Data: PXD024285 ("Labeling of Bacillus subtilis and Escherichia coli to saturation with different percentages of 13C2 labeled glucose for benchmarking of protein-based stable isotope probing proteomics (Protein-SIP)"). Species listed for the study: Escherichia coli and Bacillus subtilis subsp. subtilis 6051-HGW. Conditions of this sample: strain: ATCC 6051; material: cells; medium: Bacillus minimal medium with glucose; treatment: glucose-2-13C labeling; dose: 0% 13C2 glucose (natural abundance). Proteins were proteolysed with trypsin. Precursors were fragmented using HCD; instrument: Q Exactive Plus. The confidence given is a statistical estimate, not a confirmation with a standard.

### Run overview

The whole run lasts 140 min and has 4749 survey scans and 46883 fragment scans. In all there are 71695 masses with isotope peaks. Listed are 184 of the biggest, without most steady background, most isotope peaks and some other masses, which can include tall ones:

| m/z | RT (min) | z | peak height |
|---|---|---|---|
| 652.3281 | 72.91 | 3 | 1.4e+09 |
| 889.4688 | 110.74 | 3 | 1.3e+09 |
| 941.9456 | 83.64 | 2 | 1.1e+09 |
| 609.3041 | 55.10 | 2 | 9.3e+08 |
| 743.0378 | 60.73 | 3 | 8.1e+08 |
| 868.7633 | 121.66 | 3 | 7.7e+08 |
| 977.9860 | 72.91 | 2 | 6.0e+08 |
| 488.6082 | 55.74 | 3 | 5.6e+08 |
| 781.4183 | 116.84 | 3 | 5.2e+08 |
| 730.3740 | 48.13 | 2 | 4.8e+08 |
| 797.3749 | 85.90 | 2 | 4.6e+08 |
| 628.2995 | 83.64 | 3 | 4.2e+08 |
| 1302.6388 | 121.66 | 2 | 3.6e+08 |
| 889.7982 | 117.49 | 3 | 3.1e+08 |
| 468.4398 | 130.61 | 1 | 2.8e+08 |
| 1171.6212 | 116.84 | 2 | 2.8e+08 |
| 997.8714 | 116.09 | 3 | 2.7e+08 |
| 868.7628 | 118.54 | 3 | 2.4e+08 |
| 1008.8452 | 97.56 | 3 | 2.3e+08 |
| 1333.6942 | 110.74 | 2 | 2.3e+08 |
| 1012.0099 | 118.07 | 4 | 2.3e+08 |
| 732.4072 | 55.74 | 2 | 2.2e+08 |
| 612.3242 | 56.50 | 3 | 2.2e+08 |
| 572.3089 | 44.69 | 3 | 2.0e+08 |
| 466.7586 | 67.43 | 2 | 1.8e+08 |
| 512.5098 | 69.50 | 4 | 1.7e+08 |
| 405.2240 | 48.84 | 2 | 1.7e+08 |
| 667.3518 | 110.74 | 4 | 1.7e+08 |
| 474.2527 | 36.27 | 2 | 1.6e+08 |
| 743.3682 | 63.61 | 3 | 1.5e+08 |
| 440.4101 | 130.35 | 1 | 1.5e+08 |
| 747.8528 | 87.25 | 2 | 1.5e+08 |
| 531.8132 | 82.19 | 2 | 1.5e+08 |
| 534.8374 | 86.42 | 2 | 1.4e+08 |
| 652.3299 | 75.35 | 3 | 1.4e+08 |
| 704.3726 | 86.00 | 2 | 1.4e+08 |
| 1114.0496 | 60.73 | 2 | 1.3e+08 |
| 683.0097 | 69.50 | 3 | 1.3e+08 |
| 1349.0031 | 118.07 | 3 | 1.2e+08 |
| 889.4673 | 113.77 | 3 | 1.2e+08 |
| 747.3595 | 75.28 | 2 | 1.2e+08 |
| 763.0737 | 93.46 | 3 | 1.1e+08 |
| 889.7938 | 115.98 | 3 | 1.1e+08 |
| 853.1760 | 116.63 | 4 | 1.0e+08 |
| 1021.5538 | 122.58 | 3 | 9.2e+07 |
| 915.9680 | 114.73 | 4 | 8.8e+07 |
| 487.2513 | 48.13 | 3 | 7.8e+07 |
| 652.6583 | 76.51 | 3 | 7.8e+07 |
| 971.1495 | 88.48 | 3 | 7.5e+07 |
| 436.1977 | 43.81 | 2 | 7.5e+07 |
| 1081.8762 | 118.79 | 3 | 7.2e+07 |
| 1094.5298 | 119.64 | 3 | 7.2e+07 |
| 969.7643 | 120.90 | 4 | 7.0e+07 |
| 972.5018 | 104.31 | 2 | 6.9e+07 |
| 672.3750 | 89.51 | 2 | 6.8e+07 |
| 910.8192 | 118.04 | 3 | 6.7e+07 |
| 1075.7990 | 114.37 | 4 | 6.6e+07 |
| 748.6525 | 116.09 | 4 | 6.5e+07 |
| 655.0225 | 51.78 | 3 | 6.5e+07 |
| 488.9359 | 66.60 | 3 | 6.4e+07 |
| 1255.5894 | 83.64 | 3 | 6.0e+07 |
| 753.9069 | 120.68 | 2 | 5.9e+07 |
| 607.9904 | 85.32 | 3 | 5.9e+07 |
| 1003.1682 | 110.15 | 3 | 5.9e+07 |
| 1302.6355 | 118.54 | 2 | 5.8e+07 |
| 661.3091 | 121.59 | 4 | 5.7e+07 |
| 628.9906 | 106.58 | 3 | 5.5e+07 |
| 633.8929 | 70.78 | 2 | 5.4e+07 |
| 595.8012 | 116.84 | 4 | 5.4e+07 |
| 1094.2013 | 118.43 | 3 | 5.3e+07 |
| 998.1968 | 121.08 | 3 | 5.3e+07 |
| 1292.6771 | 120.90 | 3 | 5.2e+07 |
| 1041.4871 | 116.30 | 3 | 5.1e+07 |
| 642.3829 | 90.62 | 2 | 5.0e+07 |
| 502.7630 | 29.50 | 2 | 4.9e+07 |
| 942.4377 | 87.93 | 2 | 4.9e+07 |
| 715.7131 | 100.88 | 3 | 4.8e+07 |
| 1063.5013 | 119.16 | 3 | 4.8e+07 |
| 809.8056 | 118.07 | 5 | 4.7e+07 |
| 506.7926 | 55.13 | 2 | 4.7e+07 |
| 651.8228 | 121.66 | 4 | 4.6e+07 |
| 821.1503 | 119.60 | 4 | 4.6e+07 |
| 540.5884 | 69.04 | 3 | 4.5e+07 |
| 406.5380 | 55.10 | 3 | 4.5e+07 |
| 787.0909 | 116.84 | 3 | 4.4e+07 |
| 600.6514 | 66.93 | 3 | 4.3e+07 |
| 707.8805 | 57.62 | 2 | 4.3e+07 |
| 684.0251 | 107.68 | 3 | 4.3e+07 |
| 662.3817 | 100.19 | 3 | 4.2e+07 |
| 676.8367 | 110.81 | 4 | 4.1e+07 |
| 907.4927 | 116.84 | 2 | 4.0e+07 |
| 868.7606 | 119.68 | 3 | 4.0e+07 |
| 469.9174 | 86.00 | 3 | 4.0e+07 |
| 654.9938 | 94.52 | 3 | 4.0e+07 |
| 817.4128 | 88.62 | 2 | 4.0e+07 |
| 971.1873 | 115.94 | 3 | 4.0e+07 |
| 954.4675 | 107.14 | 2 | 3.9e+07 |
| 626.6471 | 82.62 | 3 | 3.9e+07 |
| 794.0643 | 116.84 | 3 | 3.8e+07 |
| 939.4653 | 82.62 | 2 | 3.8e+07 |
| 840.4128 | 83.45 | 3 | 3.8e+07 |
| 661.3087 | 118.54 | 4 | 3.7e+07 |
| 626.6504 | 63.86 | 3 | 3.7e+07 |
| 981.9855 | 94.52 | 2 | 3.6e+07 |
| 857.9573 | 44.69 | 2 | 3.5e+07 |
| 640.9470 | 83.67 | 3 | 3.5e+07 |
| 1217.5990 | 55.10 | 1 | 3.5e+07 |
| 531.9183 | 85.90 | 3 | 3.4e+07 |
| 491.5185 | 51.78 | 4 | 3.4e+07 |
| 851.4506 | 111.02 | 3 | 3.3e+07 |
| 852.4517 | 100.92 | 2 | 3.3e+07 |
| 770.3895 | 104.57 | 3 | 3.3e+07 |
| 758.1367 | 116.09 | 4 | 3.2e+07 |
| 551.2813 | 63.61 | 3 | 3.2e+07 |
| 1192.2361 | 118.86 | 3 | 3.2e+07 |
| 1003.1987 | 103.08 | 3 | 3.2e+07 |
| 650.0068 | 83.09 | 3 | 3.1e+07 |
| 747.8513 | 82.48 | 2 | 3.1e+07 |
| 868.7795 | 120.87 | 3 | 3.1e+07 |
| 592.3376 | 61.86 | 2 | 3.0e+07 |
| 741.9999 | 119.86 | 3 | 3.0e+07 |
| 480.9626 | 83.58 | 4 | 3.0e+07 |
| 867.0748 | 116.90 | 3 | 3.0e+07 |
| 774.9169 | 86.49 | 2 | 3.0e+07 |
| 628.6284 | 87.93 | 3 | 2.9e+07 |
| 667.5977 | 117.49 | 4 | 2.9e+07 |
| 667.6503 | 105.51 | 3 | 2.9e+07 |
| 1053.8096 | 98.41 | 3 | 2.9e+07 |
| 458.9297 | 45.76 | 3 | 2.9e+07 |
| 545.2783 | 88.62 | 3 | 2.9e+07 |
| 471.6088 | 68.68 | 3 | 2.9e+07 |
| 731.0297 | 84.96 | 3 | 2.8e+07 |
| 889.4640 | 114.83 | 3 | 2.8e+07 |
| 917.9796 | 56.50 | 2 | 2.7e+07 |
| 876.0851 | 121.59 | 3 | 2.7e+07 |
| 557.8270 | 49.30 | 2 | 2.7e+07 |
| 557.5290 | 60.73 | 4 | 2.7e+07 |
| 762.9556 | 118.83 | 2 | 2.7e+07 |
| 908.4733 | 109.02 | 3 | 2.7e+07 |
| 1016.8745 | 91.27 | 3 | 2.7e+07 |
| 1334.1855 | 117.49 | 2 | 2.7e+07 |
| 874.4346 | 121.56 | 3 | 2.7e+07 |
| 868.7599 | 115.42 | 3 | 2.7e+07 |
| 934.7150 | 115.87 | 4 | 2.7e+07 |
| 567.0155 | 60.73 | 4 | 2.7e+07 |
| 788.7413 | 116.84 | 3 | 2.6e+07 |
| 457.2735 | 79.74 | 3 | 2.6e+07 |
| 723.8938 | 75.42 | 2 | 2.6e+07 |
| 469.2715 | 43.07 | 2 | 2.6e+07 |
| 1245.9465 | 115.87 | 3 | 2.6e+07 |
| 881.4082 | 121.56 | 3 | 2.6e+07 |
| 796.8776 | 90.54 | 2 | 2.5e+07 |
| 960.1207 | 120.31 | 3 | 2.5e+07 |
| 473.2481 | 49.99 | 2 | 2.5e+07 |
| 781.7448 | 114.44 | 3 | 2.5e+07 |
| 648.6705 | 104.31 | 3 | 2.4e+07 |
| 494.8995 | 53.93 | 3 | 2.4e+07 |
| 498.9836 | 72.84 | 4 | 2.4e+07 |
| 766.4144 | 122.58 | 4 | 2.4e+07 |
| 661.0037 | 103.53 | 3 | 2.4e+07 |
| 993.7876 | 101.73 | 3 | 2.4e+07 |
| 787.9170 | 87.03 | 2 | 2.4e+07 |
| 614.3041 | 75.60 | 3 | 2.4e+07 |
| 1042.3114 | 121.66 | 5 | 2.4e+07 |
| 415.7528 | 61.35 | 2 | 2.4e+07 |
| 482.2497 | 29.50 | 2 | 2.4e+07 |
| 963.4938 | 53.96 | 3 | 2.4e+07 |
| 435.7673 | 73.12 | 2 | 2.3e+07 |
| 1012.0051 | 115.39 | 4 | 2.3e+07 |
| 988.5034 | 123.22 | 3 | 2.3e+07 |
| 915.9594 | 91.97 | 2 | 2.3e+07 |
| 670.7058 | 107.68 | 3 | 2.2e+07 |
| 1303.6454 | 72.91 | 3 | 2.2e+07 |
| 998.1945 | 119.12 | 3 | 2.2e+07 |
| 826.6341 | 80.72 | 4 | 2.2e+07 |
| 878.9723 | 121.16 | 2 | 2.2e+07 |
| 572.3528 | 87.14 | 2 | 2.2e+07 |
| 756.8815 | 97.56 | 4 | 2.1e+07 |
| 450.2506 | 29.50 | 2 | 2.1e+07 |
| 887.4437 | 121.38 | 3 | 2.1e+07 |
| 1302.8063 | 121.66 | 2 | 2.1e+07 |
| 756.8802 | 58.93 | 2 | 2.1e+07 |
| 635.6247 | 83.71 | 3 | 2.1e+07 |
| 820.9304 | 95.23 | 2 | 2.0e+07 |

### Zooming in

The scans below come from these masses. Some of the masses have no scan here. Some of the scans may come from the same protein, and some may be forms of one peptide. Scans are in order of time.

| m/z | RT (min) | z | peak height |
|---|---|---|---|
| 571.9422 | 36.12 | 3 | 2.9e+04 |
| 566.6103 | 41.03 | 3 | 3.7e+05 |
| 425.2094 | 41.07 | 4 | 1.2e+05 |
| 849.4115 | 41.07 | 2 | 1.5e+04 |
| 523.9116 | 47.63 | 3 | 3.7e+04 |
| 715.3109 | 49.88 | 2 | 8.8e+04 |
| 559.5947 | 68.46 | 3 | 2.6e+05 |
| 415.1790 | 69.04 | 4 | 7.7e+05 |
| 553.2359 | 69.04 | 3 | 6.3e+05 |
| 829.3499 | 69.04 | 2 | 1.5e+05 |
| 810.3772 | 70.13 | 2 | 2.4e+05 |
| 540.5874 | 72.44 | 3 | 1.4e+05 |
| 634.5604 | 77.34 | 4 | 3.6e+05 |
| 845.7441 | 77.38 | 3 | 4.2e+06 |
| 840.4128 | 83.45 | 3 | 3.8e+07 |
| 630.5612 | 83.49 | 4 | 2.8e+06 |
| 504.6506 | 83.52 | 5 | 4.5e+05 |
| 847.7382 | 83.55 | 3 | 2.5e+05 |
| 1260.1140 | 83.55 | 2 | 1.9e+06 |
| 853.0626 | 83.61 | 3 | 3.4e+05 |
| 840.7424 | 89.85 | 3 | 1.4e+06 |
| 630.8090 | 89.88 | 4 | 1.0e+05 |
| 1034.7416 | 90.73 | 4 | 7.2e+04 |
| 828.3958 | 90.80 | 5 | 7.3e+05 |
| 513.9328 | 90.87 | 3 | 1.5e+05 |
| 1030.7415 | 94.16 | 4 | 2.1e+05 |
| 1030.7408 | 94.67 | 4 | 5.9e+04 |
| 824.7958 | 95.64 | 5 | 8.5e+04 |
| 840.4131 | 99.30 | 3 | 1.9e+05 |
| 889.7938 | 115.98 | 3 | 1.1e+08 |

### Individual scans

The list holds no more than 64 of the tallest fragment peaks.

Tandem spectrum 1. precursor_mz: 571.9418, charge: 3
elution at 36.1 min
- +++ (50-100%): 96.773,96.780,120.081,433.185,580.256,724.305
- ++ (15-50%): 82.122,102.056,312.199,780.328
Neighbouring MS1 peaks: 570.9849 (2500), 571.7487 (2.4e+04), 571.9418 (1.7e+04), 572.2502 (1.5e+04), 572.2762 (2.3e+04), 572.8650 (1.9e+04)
Ions assigned:
b3 +REM[Oxidation] 433.185
b4 +F 580.256
b6 +AE 780.328
E immonium 102.056
F immonium 120.081
Call: REM[Oxidation]FAETDETVNKK
P(correct): 0.60
Also possible: none close
Protein: Triosephosphate isomerase (tpiA, P27876), if the peptide is right

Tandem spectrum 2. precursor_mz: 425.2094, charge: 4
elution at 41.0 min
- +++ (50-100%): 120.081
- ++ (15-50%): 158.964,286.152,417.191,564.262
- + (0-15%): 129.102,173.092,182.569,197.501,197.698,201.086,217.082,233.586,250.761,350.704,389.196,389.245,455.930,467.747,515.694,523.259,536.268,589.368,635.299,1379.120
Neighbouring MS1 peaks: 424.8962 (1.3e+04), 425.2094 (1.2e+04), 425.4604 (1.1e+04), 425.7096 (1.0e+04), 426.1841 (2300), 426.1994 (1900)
Ions assigned:
y5 589.368
y8(2+) +TDE 467.747
b2 +RE 286.152
b3 +M 417.191
b4 +F 564.262
b5 +A 635.299
y1-H2O 129.102
y6-H2O(2+) 350.704
y9-H2O(2+) 523.259
a3 389.196
a4 536.268
internal AE-CO 173.092
internal AE 201.086
internal TD 217.082
F immonium 120.081
Call: REMFAETDETVNKK
P(correct): 0.99
Also possible: none close
Protein: Triosephosphate isomerase (tpiA, P27876)

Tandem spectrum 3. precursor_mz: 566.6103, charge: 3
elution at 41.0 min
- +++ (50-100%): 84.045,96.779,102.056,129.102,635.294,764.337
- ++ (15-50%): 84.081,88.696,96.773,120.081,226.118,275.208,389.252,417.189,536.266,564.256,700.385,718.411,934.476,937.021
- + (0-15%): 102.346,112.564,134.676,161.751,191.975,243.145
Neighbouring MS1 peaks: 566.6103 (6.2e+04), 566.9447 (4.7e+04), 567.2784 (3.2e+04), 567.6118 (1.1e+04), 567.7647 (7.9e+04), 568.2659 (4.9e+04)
Same neutral mass as scan 2, in a different charge state and at about the same time. Recurring here: scan 2's b3, b4 and b5.
Ions assigned:
y2 +KK 275.208
y3 +N 389.252
y6 +ETV 718.411
y8 +TD 934.476
b3 +REM 417.189
b4 +F 564.256
b5 +A 635.294
b6 +E 764.337
y1-H2O 129.102
a4 536.266
internal NK 243.145
E-H2O immonium 84.045
K-NH3 immonium 84.081
E immonium 102.056
F immonium 120.081
Call: REMFAETDETVNKK
P(correct): 0.99
Also possible: none close
Protein: Triosephosphate isomerase (tpiA, P27876)

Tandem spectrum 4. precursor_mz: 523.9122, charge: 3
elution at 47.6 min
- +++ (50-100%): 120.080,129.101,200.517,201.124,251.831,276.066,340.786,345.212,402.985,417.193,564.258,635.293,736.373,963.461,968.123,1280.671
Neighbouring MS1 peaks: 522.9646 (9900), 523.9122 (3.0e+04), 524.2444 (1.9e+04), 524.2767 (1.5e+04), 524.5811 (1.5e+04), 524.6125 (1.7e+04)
Compared with scan 2, the neutral mass is about 128.09 Da lighter. The peaks in common include scan 2's b3, b4 and b5.
Ions assigned:
b3 +REM 417.193
b4 +F 564.258
b5 +A 635.293
y1-H2O 129.101
F immonium 120.080
Call: REMFAETDETVNK
P(correct): 0.90
Also possible: none close
Protein: Triosephosphate isomerase (tpiA, P27876)

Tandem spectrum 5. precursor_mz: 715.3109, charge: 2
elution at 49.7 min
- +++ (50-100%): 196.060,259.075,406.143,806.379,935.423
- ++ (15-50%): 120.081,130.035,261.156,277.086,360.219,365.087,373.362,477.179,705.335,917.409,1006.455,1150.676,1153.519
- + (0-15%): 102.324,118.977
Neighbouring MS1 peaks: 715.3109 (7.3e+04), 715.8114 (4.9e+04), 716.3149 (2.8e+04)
Ions assigned:
y2 +NK 261.156
y3 +V 360.219
y6 +DET 705.335
y7 +T 806.379
y8 +E 935.423
y9 +A 1006.455
y10 +F 1153.519
b2 +EM[Oxidation] 277.086
y8-H2O 917.409
b2-H2O 259.075
b3-H2O 406.143
b4-H2O 477.179
F immonium 120.081
Call: EM[Oxidation]FAETDETVNK
P(correct): 0.99
Also possible: none close
Protein: Triosephosphate isomerase (tpiA, P27876)

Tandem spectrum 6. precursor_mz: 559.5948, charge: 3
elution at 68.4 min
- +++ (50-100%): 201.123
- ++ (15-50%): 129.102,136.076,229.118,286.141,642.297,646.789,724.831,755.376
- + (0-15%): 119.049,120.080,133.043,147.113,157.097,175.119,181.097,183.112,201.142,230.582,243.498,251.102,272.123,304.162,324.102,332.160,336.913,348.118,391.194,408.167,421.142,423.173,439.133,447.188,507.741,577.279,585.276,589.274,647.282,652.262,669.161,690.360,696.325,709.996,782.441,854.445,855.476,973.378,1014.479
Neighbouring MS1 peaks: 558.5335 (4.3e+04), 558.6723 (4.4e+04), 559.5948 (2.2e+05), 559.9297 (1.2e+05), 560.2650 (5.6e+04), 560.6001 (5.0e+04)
Ions assigned:
y1 +R 175.119
y2 +E 304.162
y3 +S 391.194
y4 +H[Carbamidomethyl] 585.276
y5 +G 642.297
y6 +I 755.376
y7 +V 854.445
y8 +C[Carbamidomethyl] 1014.479
y8(2+) 507.741
y9(2+) +Y 589.274
y10(2+) +D 646.789
y11(2+) +V 696.325
y12(2+) +G 724.831
b2 +DL 229.118
b3 +G 286.141
a2 201.123
internal GV-CO 129.102
internal GV 157.097
internal GVD 272.123
internal YC[Carbamidomethyl] 324.102
internal YC[Carbamidomethyl]V 423.173
C(cam) immonium 133.043
Y immonium 136.076
Call: DLGVDYC[Carbamidomethyl]VIGH[Carbamidomethyl]SER
P(correct): 0.90
Also possible: none close
Protein: Triosephosphate isomerase (tpiA, P27876)

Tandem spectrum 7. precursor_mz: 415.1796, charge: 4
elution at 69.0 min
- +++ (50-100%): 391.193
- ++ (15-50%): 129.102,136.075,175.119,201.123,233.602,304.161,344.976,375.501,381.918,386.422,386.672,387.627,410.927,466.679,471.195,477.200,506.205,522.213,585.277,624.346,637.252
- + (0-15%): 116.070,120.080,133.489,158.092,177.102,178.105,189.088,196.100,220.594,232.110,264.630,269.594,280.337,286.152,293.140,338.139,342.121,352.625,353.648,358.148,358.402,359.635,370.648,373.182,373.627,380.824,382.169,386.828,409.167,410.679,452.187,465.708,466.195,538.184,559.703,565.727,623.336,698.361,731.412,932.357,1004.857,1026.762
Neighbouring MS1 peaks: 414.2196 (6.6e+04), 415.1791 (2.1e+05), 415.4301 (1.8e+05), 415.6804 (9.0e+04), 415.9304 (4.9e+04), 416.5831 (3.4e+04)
Against scan 6, this peptide measures about 19.07 Da lighter. Recurring here: that scan's y1, y2 and y3. Shifted by that mass, divided by the ion's charge: that scan's y10(2+) to 637.252.
Ions assigned:
y1 +R 175.119
y2 +E 304.161
y3 +S 391.193
y3(2+) 196.100
y4(2+) +H 264.630
y5 +G 585.277
y5(2+) 293.140
y6 +I 698.361
y10(2+) 637.252
y12(3+) +GV 477.200
y13(4+) +L 386.422
b5 538.184
y1-NH3 158.092
y2-H2O 286.152
y3-H2O 373.182
a2 201.123
parent-H2O(4+) 410.679
parent-NH3(4+) 410.927
Y immonium 136.075
y13(4+) M+1 386.672
Call: DLGVDYC[Carbamidomethyl]VIGHSER + a calcium ion in place of two protons (+37.947 Da) (site open)
P(correct): 0.90
Also possible: none close
Protein: Triosephosphate isomerase (tpiA, P27876)

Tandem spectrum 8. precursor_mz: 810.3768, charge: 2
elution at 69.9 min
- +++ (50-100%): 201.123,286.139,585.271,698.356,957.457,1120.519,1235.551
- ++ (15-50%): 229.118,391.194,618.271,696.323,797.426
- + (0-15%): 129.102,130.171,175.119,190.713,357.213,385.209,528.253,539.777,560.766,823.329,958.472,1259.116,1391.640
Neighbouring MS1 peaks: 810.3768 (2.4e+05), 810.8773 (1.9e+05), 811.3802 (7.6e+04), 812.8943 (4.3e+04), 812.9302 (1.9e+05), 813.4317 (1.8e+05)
Compared with scan 6, this peptide measures about 57.02 Da lighter. Shared peaks include that scan's b2, b3, y1 and y3. Shifted by that mass: that scan's y4 to 528.253, y5 to 585.271, y6 to 698.356, y7 to 797.426, y8 to 957.457.
Ions assigned:
y1 +R 175.119
y3 +SE 391.194
y4 +H 528.253
y5 +G 585.271
y6 +I 698.356
y7 +V 797.426
y8 +C[Carbamidomethyl] 957.457
y9 +Y 1120.519
y9(2+) 560.766
y10 +D 1235.551
y10(2+) 618.271
y12 +GV 1391.640
y12(2+) 696.323
b2 +DL 229.118
b3 +G 286.139
b4 +V 385.209
b7 +DYC[Carbamidomethyl] 823.329
a2 201.123
a4 357.213
Call: DLGVDYC[Carbamidomethyl]VIGHSER
P(correct): 0.99
Also possible: none close
Protein: Triosephosphate isomerase (tpiA, P27876)

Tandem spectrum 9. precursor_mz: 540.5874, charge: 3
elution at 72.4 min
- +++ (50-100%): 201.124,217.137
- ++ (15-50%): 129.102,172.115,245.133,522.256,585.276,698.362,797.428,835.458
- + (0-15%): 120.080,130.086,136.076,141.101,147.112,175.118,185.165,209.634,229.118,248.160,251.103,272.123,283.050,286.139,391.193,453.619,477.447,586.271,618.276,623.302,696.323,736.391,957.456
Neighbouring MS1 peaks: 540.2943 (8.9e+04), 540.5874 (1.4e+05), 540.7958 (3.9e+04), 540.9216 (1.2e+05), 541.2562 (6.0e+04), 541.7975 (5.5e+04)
The same neutral mass as scan 8, at another charge, but 3 min later. Shared peaks include that scan's y1, y3, y5, y6, y7, y8, y10(2+) and y12(2+).
Ions assigned:
y1 +R 175.118
y3 +SE 391.193
y5 +GH 585.276
y6 +I 698.362
y7 +V 797.428
y8 +C[Carbamidomethyl] 957.456
y10(2+) +DY 618.276
y12(2+) +GV 696.323
b2 +DL 229.118
b3 +G 286.139
a2 201.124
internal GVD 272.123
Y immonium 136.076
Call: DLGVDYC[Carbamidomethyl]VIGHSER
P(correct): 0.99
Also possible: none close
Protein: Triosephosphate isomerase (tpiA, P27876)
Another precursor seems to contribute: MLVITPYDK/2 at m/z 540.29, with y1 147.112, b2 245.133, y4 522.256, y5 623.302, y6 736.391, y7 835.458

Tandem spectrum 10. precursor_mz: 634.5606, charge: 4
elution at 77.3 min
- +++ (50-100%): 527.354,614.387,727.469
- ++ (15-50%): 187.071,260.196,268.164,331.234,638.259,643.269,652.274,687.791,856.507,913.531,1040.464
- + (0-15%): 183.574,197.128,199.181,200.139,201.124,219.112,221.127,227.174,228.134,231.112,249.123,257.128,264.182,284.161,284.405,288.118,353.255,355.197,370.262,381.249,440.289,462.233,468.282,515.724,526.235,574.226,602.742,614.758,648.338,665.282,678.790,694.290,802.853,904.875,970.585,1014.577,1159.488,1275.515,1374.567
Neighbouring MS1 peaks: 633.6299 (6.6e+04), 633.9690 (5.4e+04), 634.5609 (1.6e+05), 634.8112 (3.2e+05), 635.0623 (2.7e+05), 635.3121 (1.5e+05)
Ions assigned:
y2 +LK 260.196
y3 +A 331.234
y5 +PV 527.354
y5(2+) 264.182
y6 +S 614.387
y7 +I 727.469
y8 +E 856.507
y9 +G 913.531
y10 +T 1014.577
b3 +VGA 228.134
b9(2+) 515.724
b10 +E 1159.488
b12(2+) +SG 652.274
b13 +A 1374.567
b13(2+) 687.791
b17(2+) 904.875
b11-H2O(2+) 614.758
b12-H2O(2+) 643.269
b13-H2O(2+) 678.790
b15-H2O(2+) 802.853
a3 200.139
internal GE 187.071
internal PV 197.128
internal IS 201.124
internal AF 219.112
internal FT-CO 221.127
internal FT-H2O 231.112
internal FT 249.123
internal PVA 268.164
internal SPV 284.161
internal TGE 288.118
internal SPVA 355.197
internal PVAL 381.249
Call: VGAQNM[Oxidation]HFEESGAFTGEISPVALK
P(correct): 0.99
Also possible: none close
Protein: Triosephosphate isomerase (tpiA, P27876)

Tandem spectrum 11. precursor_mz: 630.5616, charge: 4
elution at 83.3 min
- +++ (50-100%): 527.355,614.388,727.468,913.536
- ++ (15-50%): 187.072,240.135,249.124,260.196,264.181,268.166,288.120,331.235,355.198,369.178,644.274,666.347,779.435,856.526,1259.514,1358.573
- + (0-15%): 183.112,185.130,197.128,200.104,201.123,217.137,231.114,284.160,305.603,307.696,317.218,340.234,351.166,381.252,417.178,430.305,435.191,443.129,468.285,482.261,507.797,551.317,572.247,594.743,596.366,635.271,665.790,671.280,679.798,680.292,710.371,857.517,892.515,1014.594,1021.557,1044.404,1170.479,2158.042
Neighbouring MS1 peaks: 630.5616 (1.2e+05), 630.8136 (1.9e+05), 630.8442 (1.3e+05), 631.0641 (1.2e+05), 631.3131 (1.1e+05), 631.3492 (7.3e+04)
Compared with scan 10, the neutral mass is about 16.00 Da lighter. Shared peaks include scan 10's y3, y5, y5(2+), y6, y7, y8, y9 and y10. Shifted by that mass, divided by the ion's charge: that scan's b12(2+) to 644.274, b13 to 1358.573, b13(2+) to 679.798.
Ions assigned:
y2 +LK 260.196
y3 +A 331.235
y4 +V 430.305
y5 +P 527.355
y5(2+) 264.181
y6 +S 614.388
y6(2+) 307.696
y7 +I 727.468
y8 +E 856.526
y9 +G 913.536
y10 +T 1014.594
y10(2+) 507.797
b10(2+) 572.247
b12(2+) +SG 644.274
b13 +A 1358.573
b13(2+) 679.798
y6-H2O 596.366
b12-H2O(2+) 635.271
b13-NH3(2+) 671.280
internal IS-H2O 183.112
internal AL 185.130
internal GE 187.072
internal PV 197.128
internal AQ 200.104
internal IS 201.123
internal FT-H2O 231.114
internal FT 249.124
internal PVA 268.166
internal SPV 284.160
internal TGE 288.120
internal SPVA 355.198
internal PVAL 381.252
internal FTGE 435.191
Call: VGAQNMHFEESGAFTGEISPVALK
P(correct): 0.99
Also possible: none close
Protein: Triosephosphate isomerase (tpiA, P27876)

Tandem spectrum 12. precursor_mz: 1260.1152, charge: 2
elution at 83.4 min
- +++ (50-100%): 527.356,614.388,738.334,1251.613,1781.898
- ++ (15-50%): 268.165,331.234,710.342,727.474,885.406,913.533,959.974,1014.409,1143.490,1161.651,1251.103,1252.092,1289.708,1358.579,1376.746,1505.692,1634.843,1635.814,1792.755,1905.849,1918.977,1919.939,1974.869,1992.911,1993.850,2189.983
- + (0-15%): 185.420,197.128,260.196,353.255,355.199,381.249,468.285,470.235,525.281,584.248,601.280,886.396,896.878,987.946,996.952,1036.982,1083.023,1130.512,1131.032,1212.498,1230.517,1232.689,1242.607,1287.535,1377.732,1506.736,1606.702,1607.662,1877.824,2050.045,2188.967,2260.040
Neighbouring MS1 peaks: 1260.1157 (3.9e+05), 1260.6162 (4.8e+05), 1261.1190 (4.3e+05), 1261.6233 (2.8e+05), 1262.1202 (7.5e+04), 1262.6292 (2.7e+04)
The same neutral mass as scan 11, in a different charge state and at about the same time. Recurring here: that scan's b13, y2, y3, y5, y6, y7 and y9.
Ions assigned:
y2 +LK 260.196
y3 +A 331.234
y5 +PV 527.356
y6 +S 614.388
y7 +I 727.474
y9 +GE 913.533
y11 +FT 1161.651
y12 +A 1232.689
y13 +G 1289.708
y14 +S 1376.746
y16 +EE 1634.843
y17 +F 1781.898
y18 +H 1918.977
y18(2+) 959.974
b5 470.235
b6 +M 601.280
b7 +H 738.334
b8 +F 885.406
b10 +EE 1143.490
b11 +S 1230.517
b12 +G 1287.535
b13 +A 1358.579
b15 +FT 1606.702
b17 +GE 1792.755
b17(2+) 896.878
b18 +I 1905.849
b19(2+) +S 996.952
b21 +PV 2188.967
b22 +A 2260.040
b22(2+) 1130.512
b6-NH3 584.248
b11-H2O 1212.498
b19-H2O 1974.869
b19-H2O(2+) 987.946
a7 710.342
parent-H2O(2+) 1251.103
parent-NH3(2+) 1251.613
internal PV 197.128
internal PVA 268.165
internal SPVA 355.199
internal PVAL 381.249
b21 M+1 2189.983
Call: VGAQNMHFEESGAFTGEISPVALK
P(correct): 0.99
Also possible: none close
Protein: Triosephosphate isomerase (tpiA, P27876)

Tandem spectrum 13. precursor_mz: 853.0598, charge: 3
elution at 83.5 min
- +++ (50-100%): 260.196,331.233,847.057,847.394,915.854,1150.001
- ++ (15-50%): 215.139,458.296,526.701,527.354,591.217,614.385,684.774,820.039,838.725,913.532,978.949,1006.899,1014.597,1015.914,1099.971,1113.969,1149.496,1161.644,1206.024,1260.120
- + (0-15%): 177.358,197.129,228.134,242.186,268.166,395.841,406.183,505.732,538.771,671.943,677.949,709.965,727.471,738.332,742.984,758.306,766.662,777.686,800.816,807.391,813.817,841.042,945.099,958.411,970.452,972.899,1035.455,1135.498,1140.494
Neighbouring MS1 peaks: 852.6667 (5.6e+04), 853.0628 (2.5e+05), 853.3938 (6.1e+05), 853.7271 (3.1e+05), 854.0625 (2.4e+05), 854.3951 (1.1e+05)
Relative to scan 11, the neutral mass is about 37.94 Da heavier. Shared peaks include that scan's y2, y3, y5, y6, y7 and y9. Moved by the same mass, divided by the ion's charge: that scan's b10(2+) to 591.217.
Ions assigned:
y2 +LK 260.196
y3 +A 331.233
y5 +PV 527.354
y6 +S 614.385
y7 +I 727.471
y9 +GE 913.532
y11 +FT 1161.644
y18(2+) 978.949
y23(3+) 820.039
b3 +VGA 228.134
b7 738.332
b9(2+) +FE[Cation:Ca] 526.701
b10(2+) +E 591.217
b17(2+) 915.854
b19(2+) +IS 1015.914
b21(2+) +PV 1113.969
b22(2+) +A 1149.496
b23(2+) +L 1206.024
y2-H2O 242.186
y18-NH3(2+) 970.452
y19-H2O(2+) 1035.455
b15-H2O(2+) 813.817
b19-H2O(2+) 1006.899
b22-H2O(2+) 1140.494
parent-H2O(3+) 847.057
parent-NH3(3+) 847.394
internal PV 197.129
internal PVA 268.166
b22(2+) M+1 1150.001
Call: VGAQNMHFEESGAFTGEISPVALK with a calcium ion in place of two protons (+37.947 Da) (unlocalised)
P(correct): 0.90
Also possible: none close
Protein: Triosephosphate isomerase (tpiA, P27876)

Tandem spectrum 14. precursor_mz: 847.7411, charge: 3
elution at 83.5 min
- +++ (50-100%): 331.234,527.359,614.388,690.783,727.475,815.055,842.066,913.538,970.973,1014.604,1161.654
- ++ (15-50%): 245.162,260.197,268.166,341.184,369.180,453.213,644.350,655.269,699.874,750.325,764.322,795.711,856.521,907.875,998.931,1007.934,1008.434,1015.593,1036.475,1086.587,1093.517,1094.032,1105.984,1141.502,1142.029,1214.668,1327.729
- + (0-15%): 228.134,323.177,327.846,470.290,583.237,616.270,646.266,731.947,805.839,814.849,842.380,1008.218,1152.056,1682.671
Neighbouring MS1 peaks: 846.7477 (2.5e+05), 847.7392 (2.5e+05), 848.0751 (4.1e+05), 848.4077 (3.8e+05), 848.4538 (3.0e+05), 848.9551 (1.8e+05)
Compared with scan 11, this peptide measures about 21.98 Da heavier. Shared peaks include scan 11's y2, y3, y5, y6, y7, y8 and y9. Shifted by that mass, divided by the ion's charge: scan 11's b10(2+) to 583.237, b12(2+) to 655.269, b13(2+) to 690.783.
Ions assigned:
y2 +LK 260.197
y3 +A 331.234
y5 +PV 527.359
y6 +S 614.388
y7 +I 727.475
y8 +E 856.521
y9 +G 913.538
y11 +FT 1161.654
y18(2+) 970.973
y19(2+) +M 1036.475
y20(2+) +N 1093.517
y22(3+) +AQ 795.711
b3 +VGA 228.134
b10(2+) 583.237
b12(2+) +SG 655.269
b13(2+) +A 690.783
b14(2+) +F 764.322
b15(2+) +T 814.849
b17(2+) +GE 907.875
b19(2+) +IS 1007.934
b21(2+) +PV 1105.984
b22(2+) +A 1141.502
y12-H2O 1214.668
b5-NH3 453.213
b12-H2O(2+) 646.266
b15-H2O(2+) 805.839
b19-H2O(2+) 998.931
parent-NH3(3+) 842.066
internal PVA 268.166
Call: VGAQNMHFEESGAFTGEISPVALK with a sodium ion in place of a proton (+21.982 Da); the site is not settled
P(correct): 0.90
Also possible: none close
Protein: Triosephosphate isomerase (tpiA, P27876)

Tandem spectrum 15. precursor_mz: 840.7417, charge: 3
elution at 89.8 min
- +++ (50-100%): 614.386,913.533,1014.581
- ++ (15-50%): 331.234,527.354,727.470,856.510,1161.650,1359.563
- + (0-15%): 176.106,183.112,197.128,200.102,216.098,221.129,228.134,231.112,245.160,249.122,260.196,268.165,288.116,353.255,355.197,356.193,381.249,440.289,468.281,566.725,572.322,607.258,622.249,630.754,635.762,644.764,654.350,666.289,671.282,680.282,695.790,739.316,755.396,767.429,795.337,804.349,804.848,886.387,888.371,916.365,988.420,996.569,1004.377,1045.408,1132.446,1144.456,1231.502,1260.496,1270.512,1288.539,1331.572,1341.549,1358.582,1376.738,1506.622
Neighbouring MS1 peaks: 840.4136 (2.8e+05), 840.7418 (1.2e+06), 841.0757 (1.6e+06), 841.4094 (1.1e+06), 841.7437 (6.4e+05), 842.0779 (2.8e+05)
Against scan 11, this peptide measures about 0.99 Da heavier. Shared peaks include that scan's y2, y3, y5, y6, y7, y8, y9 and y10. Moved by the same mass, divided by the ion's charge: scan 11's b12(2+) to 644.764, b13 to 1359.563, b13(2+) to 680.282.
Ions assigned:
y2 +LK 260.196
y3 +A 331.234
y5 +PV 527.354
y6 +S 614.386
y7 +I 727.470
y8 +E 856.510
y9 +G 913.533
y10 +T 1014.581
y11 +F 1161.650
y14 +SGA 1376.738
b3 +VGA 228.134
b4 +Q 356.193
b7 +N[Deamidated]MH 739.316
b8 +F 886.387
b11 +EES 1231.502
b12(2+) +G 644.764
b13 +A 1359.563
b13(2+) 680.282
b14 +F 1506.622
b15(2+) +T 804.349
y10-H2O 996.569
y11-H2O(2+) 572.322
b12-H2O 1270.512
b12-H2O(2+) 635.762
b13-H2O 1341.549
b13-H2O(2+) 671.282
b15-H2O(2+) 795.337
b17-H2O(2+) 888.371
b19-H2O(2+) 988.420
a13 1331.572
internal PV 197.128
internal AQ 200.102
internal SGA 216.098
internal FT-CO 221.129
internal FT-H2O 231.112
internal FT 249.122
internal PVA 268.165
internal TGE 288.116
internal SPVA 355.197
internal PVAL 381.249
b15(2+) M+1 804.848
Call: VGAQN[Deamidated]MHFEESGAFTGEISPVALK
P(correct): 0.95
Also possible: none close
Protein: Triosephosphate isomerase (tpiA, P27876)

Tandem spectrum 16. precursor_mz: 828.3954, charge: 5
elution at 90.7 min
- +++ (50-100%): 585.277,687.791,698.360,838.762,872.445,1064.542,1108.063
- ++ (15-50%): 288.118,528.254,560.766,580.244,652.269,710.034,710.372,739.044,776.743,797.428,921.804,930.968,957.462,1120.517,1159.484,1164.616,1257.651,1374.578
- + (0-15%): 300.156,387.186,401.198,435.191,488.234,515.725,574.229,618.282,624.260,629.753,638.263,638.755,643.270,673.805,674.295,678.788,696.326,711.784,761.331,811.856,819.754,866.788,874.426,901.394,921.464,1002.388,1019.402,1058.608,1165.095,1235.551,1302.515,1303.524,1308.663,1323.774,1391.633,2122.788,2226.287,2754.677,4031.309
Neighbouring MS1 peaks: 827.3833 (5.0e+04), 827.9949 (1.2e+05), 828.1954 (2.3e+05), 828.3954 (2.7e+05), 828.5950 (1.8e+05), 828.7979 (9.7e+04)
Ions assigned:
y4 528.254
y5 +G 585.277
y6 +I 698.360
y7 +V 797.428
y8 +C[Carbamidomethyl] 957.462
y9 +Y 1120.517
y9(2+) 560.766
y10 +D 1235.551
y10(2+) 618.282
y12 +GV 1391.633
y12(2+) 696.326
y15(2+) +KDL 874.426
y16(2+) +L 930.968
y19(2+) +PVA 1064.542
y19(3+) 710.034
y20(2+) +S 1108.063
y20(3+) 739.044
y21(2+) +I 1164.616
y21(3+) 776.743
y22(3+) +E 819.754
y23(2+) +G 1257.651
y23(3+) 838.762
y24(3+) +T 872.445
y25(3+) +F 921.464
b8 901.394
b9(2+) +E 515.725
b10 +E 1159.484
b10(2+) 580.244
b12 +SG 1303.524
b12(2+) 652.269
b13 +A 1374.578
b13(2+) 687.791
b14(2+) +F 761.331
b15(2+) +T 811.856
b12-H2O(2+) 643.270
b13-H2O(2+) 678.788
internal TGE 288.118
internal GEI 300.156
internal GEIS 387.186
internal FTGE 435.191
y19(3+) M+1 710.372
y25(3+) M+1 921.804
Call: VGAQNM[Oxidation]HFEESGAFTGEISPVALKDLGVDYC[Carbamidomethyl]VIGHSER via the M+2 peak
P(correct): 0.98
Also possible: none close
Protein: Triosephosphate isomerase (tpiA, P27876)

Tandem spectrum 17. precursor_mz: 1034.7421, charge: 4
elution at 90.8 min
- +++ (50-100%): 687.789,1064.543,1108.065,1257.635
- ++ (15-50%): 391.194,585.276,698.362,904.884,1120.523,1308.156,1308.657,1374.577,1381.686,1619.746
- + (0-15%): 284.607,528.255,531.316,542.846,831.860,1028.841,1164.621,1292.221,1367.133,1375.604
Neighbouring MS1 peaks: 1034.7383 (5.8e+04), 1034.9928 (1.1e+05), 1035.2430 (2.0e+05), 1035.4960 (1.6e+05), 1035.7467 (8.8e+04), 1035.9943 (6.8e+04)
Compared with scan 10, the neutral mass is about 1600.73 Da heavier. The peaks in common include that scan's b13, b13(2+) and b17(2+). Shifted by that mass, divided by the ion's charge: scan 10's y5(2+) to 1064.543 (y19(2+) here).
Ions assigned:
y3 +SER 391.194
y4 +H 528.255
y5 +G 585.276
y6 +I 698.362
y9 +YC[Carbamidomethyl]V 1120.523
y14 1619.746
y19(2+) 1064.543
y20(2+) +S 1108.065
y21(2+) +I 1164.621
y23(2+) +GE 1257.635
y24(2+) +T 1308.156
y25(2+) +F 1381.686
b13 1374.577
b13(2+) 687.789
b17(2+) 904.884
b16-NH3(2+) 831.860
y24(2+) M+1 1308.657
Call: VGAQNM[Oxidation]HFEESGAFTGEISPVALKDLGVDYC[Carbamidomethyl]VIGHSER
P(correct): 0.90
Also possible: none close
Protein: Triosephosphate isomerase (tpiA, P27876)

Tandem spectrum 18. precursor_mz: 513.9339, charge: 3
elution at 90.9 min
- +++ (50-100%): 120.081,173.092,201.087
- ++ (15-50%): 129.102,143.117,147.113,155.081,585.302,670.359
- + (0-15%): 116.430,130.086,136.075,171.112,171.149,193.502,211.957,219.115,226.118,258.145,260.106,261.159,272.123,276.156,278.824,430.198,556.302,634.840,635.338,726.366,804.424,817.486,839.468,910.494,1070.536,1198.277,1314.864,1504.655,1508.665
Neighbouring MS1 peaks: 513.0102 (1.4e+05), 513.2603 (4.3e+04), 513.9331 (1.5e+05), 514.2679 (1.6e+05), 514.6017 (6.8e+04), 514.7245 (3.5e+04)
Ions assigned:
y1 +K 147.113
y7 839.468
y8 +A 910.494
y9 +C[Carbamidomethyl] 1070.536
y10(2+) +V 585.302
y11(2+) +V 634.840
y12(2+) +A 670.359
b2 +AE 201.087
b3 +A 272.123
y1-H2O 129.102
y1-NH3 130.086
y13-NH3(2+) 726.366
a2 173.092
internal AV-CO 143.117
internal AV 171.112
internal VC[Carbamidomethyl] 260.106
internal LF 261.159
F immonium 120.081
y11(2+) M+1 635.338
Call: AEAVVC[Carbamidomethyl]APALFLEK + a sodium ion in place of a proton (+21.982 Da) (site open)
P(correct): 0.90
Also possible: none close
Protein: Triosephosphate isomerase (tpiA, P27876)

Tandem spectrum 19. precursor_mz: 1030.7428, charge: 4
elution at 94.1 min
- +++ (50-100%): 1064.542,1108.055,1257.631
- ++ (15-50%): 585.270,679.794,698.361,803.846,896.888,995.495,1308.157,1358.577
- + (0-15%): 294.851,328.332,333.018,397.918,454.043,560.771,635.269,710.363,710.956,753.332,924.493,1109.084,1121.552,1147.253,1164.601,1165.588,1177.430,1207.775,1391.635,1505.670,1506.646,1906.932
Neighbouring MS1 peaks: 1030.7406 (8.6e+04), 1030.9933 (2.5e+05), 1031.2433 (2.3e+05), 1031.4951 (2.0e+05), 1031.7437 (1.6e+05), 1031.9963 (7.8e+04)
Against scan 17, this peptide measures about 16.00 Da lighter. Shared peaks include that scan's y5, y6, y19(2+), y20(2+), y21(2+), y23(2+) and y24(2+). Moved by the same mass, divided by the ion's charge: scan 17's b13 to 1358.577, b13(2+) to 679.794, b17(2+) to 896.888.
Ions assigned:
y5 585.270
y6 +I 698.361
y9(2+) +YC[Carbamidomethyl]V 560.771
y12 +GVD 1391.635
y19(2+) 1064.542
y20(2+) +S 1108.055
y21(2+) +I 1164.601
y23(2+) +GE 1257.631
y24(2+) +T 1308.157
b13 1358.577
b13(2+) 679.794
b14 +F 1505.670
b14(2+) 753.332
b15(2+) +T 803.846
b17(2+) +GE 896.888
b12-H2O(2+) 635.269
Call: VGAQNMHFEESGAFTGEISPVALKDLGVDYC[Carbamidomethyl]VIGHSER
P(correct): 0.90
Also possible: none close
Protein: Triosephosphate isomerase (tpiA, P27876)

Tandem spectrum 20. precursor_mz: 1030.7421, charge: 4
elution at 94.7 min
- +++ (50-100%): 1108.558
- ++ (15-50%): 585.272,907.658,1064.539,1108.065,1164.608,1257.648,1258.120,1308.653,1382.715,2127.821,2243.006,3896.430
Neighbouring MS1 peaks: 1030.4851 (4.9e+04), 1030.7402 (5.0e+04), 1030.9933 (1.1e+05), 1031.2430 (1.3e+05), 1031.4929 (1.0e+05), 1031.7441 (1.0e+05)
Same precursor as scan 19. Recurring here: that scan's y5, y19(2+), y20(2+), y21(2+) and y23(2+).
Ions assigned:
y5 585.272
y19(2+) 1064.539
y20(2+) +S 1108.065
y21(2+) +I 1164.608
y23(2+) +GE 1257.648
b22-NH3 2243.006
Call: VGAQNMHFEESGAFTGEISPVALKDLGVDYC[Carbamidomethyl]VIGHSER
P(correct): 0.60
Also possible: none close
Protein: Triosephosphate isomerase (tpiA, P27876), if the peptide is right

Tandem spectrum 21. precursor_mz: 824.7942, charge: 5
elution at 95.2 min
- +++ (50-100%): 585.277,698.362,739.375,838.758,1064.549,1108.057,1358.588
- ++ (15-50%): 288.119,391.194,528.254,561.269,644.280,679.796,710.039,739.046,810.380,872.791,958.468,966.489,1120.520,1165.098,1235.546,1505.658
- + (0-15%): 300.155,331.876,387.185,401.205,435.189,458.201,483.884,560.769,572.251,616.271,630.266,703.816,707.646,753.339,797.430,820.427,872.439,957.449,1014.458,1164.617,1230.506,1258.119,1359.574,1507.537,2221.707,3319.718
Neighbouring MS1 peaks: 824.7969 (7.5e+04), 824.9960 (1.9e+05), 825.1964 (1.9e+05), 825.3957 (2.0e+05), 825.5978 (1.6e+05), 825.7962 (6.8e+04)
Same neutral mass as scan 19, at another charge. Recurring here: scan 19's b14, b14(2+), y5, y6, y9(2+), y19(2+), y20(2+) and y21(2+).
Ions assigned:
y3 +SER 391.194
y4 +H 528.254
y5 +G 585.277
y6 +I 698.362
y7 +V 797.430
y8 +C[Carbamidomethyl] 957.449
y9 +Y 1120.520
y9(2+) 560.769
y10 +D 1235.546
y14(2+) 810.380
y17(2+) +ALK 966.489
y19(2+) +PV 1064.549
y19(3+) 710.039
y20(2+) +S 1108.057
y20(3+) 739.046
y21(2+) +I 1164.617
y23(3+) +GE 838.758
y24(3+) +T 872.439
b9 1014.458
b10(2+) +E 572.251
b11 +S 1230.506
b12(2+) +G 644.280
b13 +A 1358.588
b13(2+) 679.796
b14 +F 1505.658
b14(2+) 753.339
internal TGE 288.119
internal GEI 300.155
internal TGEI 401.205
internal FTGE 435.189
y20(3+) M+1 739.375
Call: VGAQNMHFEESGAFTGEISPVALKDLGVDYC[Carbamidomethyl]VIGHSER
P(correct): 0.99
Also possible: none close
Protein: Triosephosphate isomerase (tpiA, P27876)

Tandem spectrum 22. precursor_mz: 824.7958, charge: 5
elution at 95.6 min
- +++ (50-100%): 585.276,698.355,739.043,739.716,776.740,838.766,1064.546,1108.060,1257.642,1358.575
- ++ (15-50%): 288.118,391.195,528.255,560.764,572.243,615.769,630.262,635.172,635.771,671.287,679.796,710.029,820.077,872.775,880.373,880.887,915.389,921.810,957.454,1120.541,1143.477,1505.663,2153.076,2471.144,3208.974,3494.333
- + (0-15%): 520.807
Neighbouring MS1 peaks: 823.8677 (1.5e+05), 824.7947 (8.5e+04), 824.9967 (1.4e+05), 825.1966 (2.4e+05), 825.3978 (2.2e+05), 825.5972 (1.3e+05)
Same neutral mass as scan 19, at another charge, but 2 min later. Shared peaks include that scan's b13(2+), b14, y5, y6, y9(2+), y19(2+), y20(2+) and y23(2+).
Ions assigned:
y3 +SER 391.195
y4 +H 528.255
y5 +G 585.276
y6 +I 698.355
y8 +C[Carbamidomethyl]V 957.454
y9 +Y 1120.541
y9(2+) 560.764
y19(2+) 1064.546
y19(3+) 710.029
y20(2+) +S 1108.060
y20(3+) 739.043
y21(3+) +I 776.740
y23(2+) +GE 1257.642
y23(3+) 838.766
b10 1143.477
b10(2+) 572.243
b11(2+) +S 615.769
b13 +GA 1358.575
b13(2+) 679.796
b14 +F 1505.663
b12-NH3(2+) 635.771
b13-NH3(2+) 671.287
internal TGE 288.118
Call: VGAQNMHFEESGAFTGEISPVALKDLGVDYC[Carbamidomethyl]VIGHSER
P(correct): 0.90
Also possible: none close
Protein: Triosephosphate isomerase (tpiA, P27876)

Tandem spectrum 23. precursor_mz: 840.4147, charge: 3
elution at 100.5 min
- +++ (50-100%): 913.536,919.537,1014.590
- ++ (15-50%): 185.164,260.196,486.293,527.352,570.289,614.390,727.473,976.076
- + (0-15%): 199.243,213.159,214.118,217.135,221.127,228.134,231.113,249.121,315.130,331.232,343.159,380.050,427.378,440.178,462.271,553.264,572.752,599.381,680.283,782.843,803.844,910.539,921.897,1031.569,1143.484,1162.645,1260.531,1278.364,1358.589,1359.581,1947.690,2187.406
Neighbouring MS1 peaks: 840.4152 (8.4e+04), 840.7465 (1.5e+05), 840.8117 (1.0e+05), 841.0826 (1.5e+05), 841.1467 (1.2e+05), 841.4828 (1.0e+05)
The same neutral mass as scan 11, at another charge, but 17 min later. The peaks in common include that scan's b13, y2, y3, y5, y6, y7, y9 and y10.
Ions assigned:
y2 +LK 260.196
y3 +A 331.232
y5 +PV 527.352
y6 +S 614.390
y7 +I 727.473
y9 +GE 913.536
y10 +T 1014.590
b3 +VGA 228.134
b10 1143.484
b13 +SGA 1358.589
b15(2+) +FT 803.844
b13 M+1 1359.581
Call: VGAQNMHFEESGAFTGEISPVALK
P(correct): 0.90
Also possible: none close
Protein: Triosephosphate isomerase (tpiA, P27876)

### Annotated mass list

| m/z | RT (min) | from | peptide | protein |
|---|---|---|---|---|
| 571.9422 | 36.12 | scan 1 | REM[Oxidation]FAETDETVNKK (uncertain) | tpiA, if the peptide is right |
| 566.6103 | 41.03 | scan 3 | REMFAETDETVNKK | tpiA |
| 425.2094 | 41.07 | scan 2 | REMFAETDETVNKK | tpiA |
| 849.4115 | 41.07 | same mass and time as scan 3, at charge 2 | REMFAETDETVNKK | tpiA |
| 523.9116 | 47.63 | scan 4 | REMFAETDETVNK | tpiA |
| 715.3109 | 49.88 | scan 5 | EM[Oxidation]FAETDETVNK | tpiA |
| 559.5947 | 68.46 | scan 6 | DLGVDYC[Carbamidomethyl]VIGH[Carbamidomethyl]SER | tpiA |
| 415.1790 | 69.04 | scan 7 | DLGVDYC[Carbamidomethyl]VIGHSER with a calcium ion in place of two protons (+37.947 Da); the site is not settled | tpiA |
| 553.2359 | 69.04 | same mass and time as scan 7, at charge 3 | DLGVDYC[Carbamidomethyl]VIGHSER plus a calcium ion in place of two protons (+37.947 Da), site not determined | tpiA |
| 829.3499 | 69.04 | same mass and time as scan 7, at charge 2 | DLGVDYC[Carbamidomethyl]VIGHSER with a calcium ion in place of two protons (+37.947 Da) (unlocalised) | tpiA |
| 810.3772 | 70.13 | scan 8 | DLGVDYC[Carbamidomethyl]VIGHSER | tpiA |
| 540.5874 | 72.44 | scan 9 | DLGVDYC[Carbamidomethyl]VIGHSER | tpiA |
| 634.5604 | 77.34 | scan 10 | VGAQNM[Oxidation]HFEESGAFTGEISPVALK | tpiA |
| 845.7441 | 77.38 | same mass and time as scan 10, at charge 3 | VGAQNM[Oxidation]HFEESGAFTGEISPVALK | tpiA |
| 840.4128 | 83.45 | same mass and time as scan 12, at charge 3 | VGAQNMHFEESGAFTGEISPVALK | tpiA |
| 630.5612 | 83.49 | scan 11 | VGAQNMHFEESGAFTGEISPVALK | tpiA |
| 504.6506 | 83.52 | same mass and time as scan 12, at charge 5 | VGAQNMHFEESGAFTGEISPVALK | tpiA |
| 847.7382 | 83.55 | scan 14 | VGAQNMHFEESGAFTGEISPVALK + a sodium ion in place of a proton (+21.982 Da) (site open) | tpiA |
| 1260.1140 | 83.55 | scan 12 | VGAQNMHFEESGAFTGEISPVALK | tpiA |
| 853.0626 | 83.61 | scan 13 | VGAQNMHFEESGAFTGEISPVALK + a calcium ion in place of two protons (+37.947 Da) (site open) | tpiA |
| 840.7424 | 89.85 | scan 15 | VGAQN[Deamidated]MHFEESGAFTGEISPVALK | tpiA |
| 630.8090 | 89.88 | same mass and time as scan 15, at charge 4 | VGAQN[Deamidated]MHFEESGAFTGEISPVALK | tpiA |
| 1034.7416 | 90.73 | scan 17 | VGAQNM[Oxidation]HFEESGAFTGEISPVALKDLGVDYC[Carbamidomethyl]VIGHSER | tpiA |
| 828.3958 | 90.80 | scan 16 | VGAQNM[Oxidation]HFEESGAFTGEISPVALKDLGVDYC[Carbamidomethyl]VIGHSER via the M+2 peak | tpiA |
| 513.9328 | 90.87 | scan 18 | AEAVVC[Carbamidomethyl]APALFLEK plus a sodium ion in place of a proton (+21.982 Da), site not determined | tpiA |
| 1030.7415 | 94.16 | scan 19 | VGAQNMHFEESGAFTGEISPVALKDLGVDYC[Carbamidomethyl]VIGHSER | tpiA |
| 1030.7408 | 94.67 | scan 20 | VGAQNMHFEESGAFTGEISPVALKDLGVDYC[Carbamidomethyl]VIGHSER (uncertain) | tpiA, if the peptide is right |
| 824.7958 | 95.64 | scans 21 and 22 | VGAQNMHFEESGAFTGEISPVALKDLGVDYC[Carbamidomethyl]VIGHSER | tpiA |
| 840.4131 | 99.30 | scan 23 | VGAQNMHFEESGAFTGEISPVALK | tpiA |
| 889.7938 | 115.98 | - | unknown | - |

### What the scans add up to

- Scans 2, 3, 4, 5, 6, 7, 8, 9, 10, 11, 12, 13, 14, 15, 16, 17, 18, 19, 21, 22 and 23: 7 peptides of Triosephosphate isomerase (tpiA, P27876). These scans cover residues 36-49 and 61-112 of its 253 residues. Scans 1 and 20 may belong here too.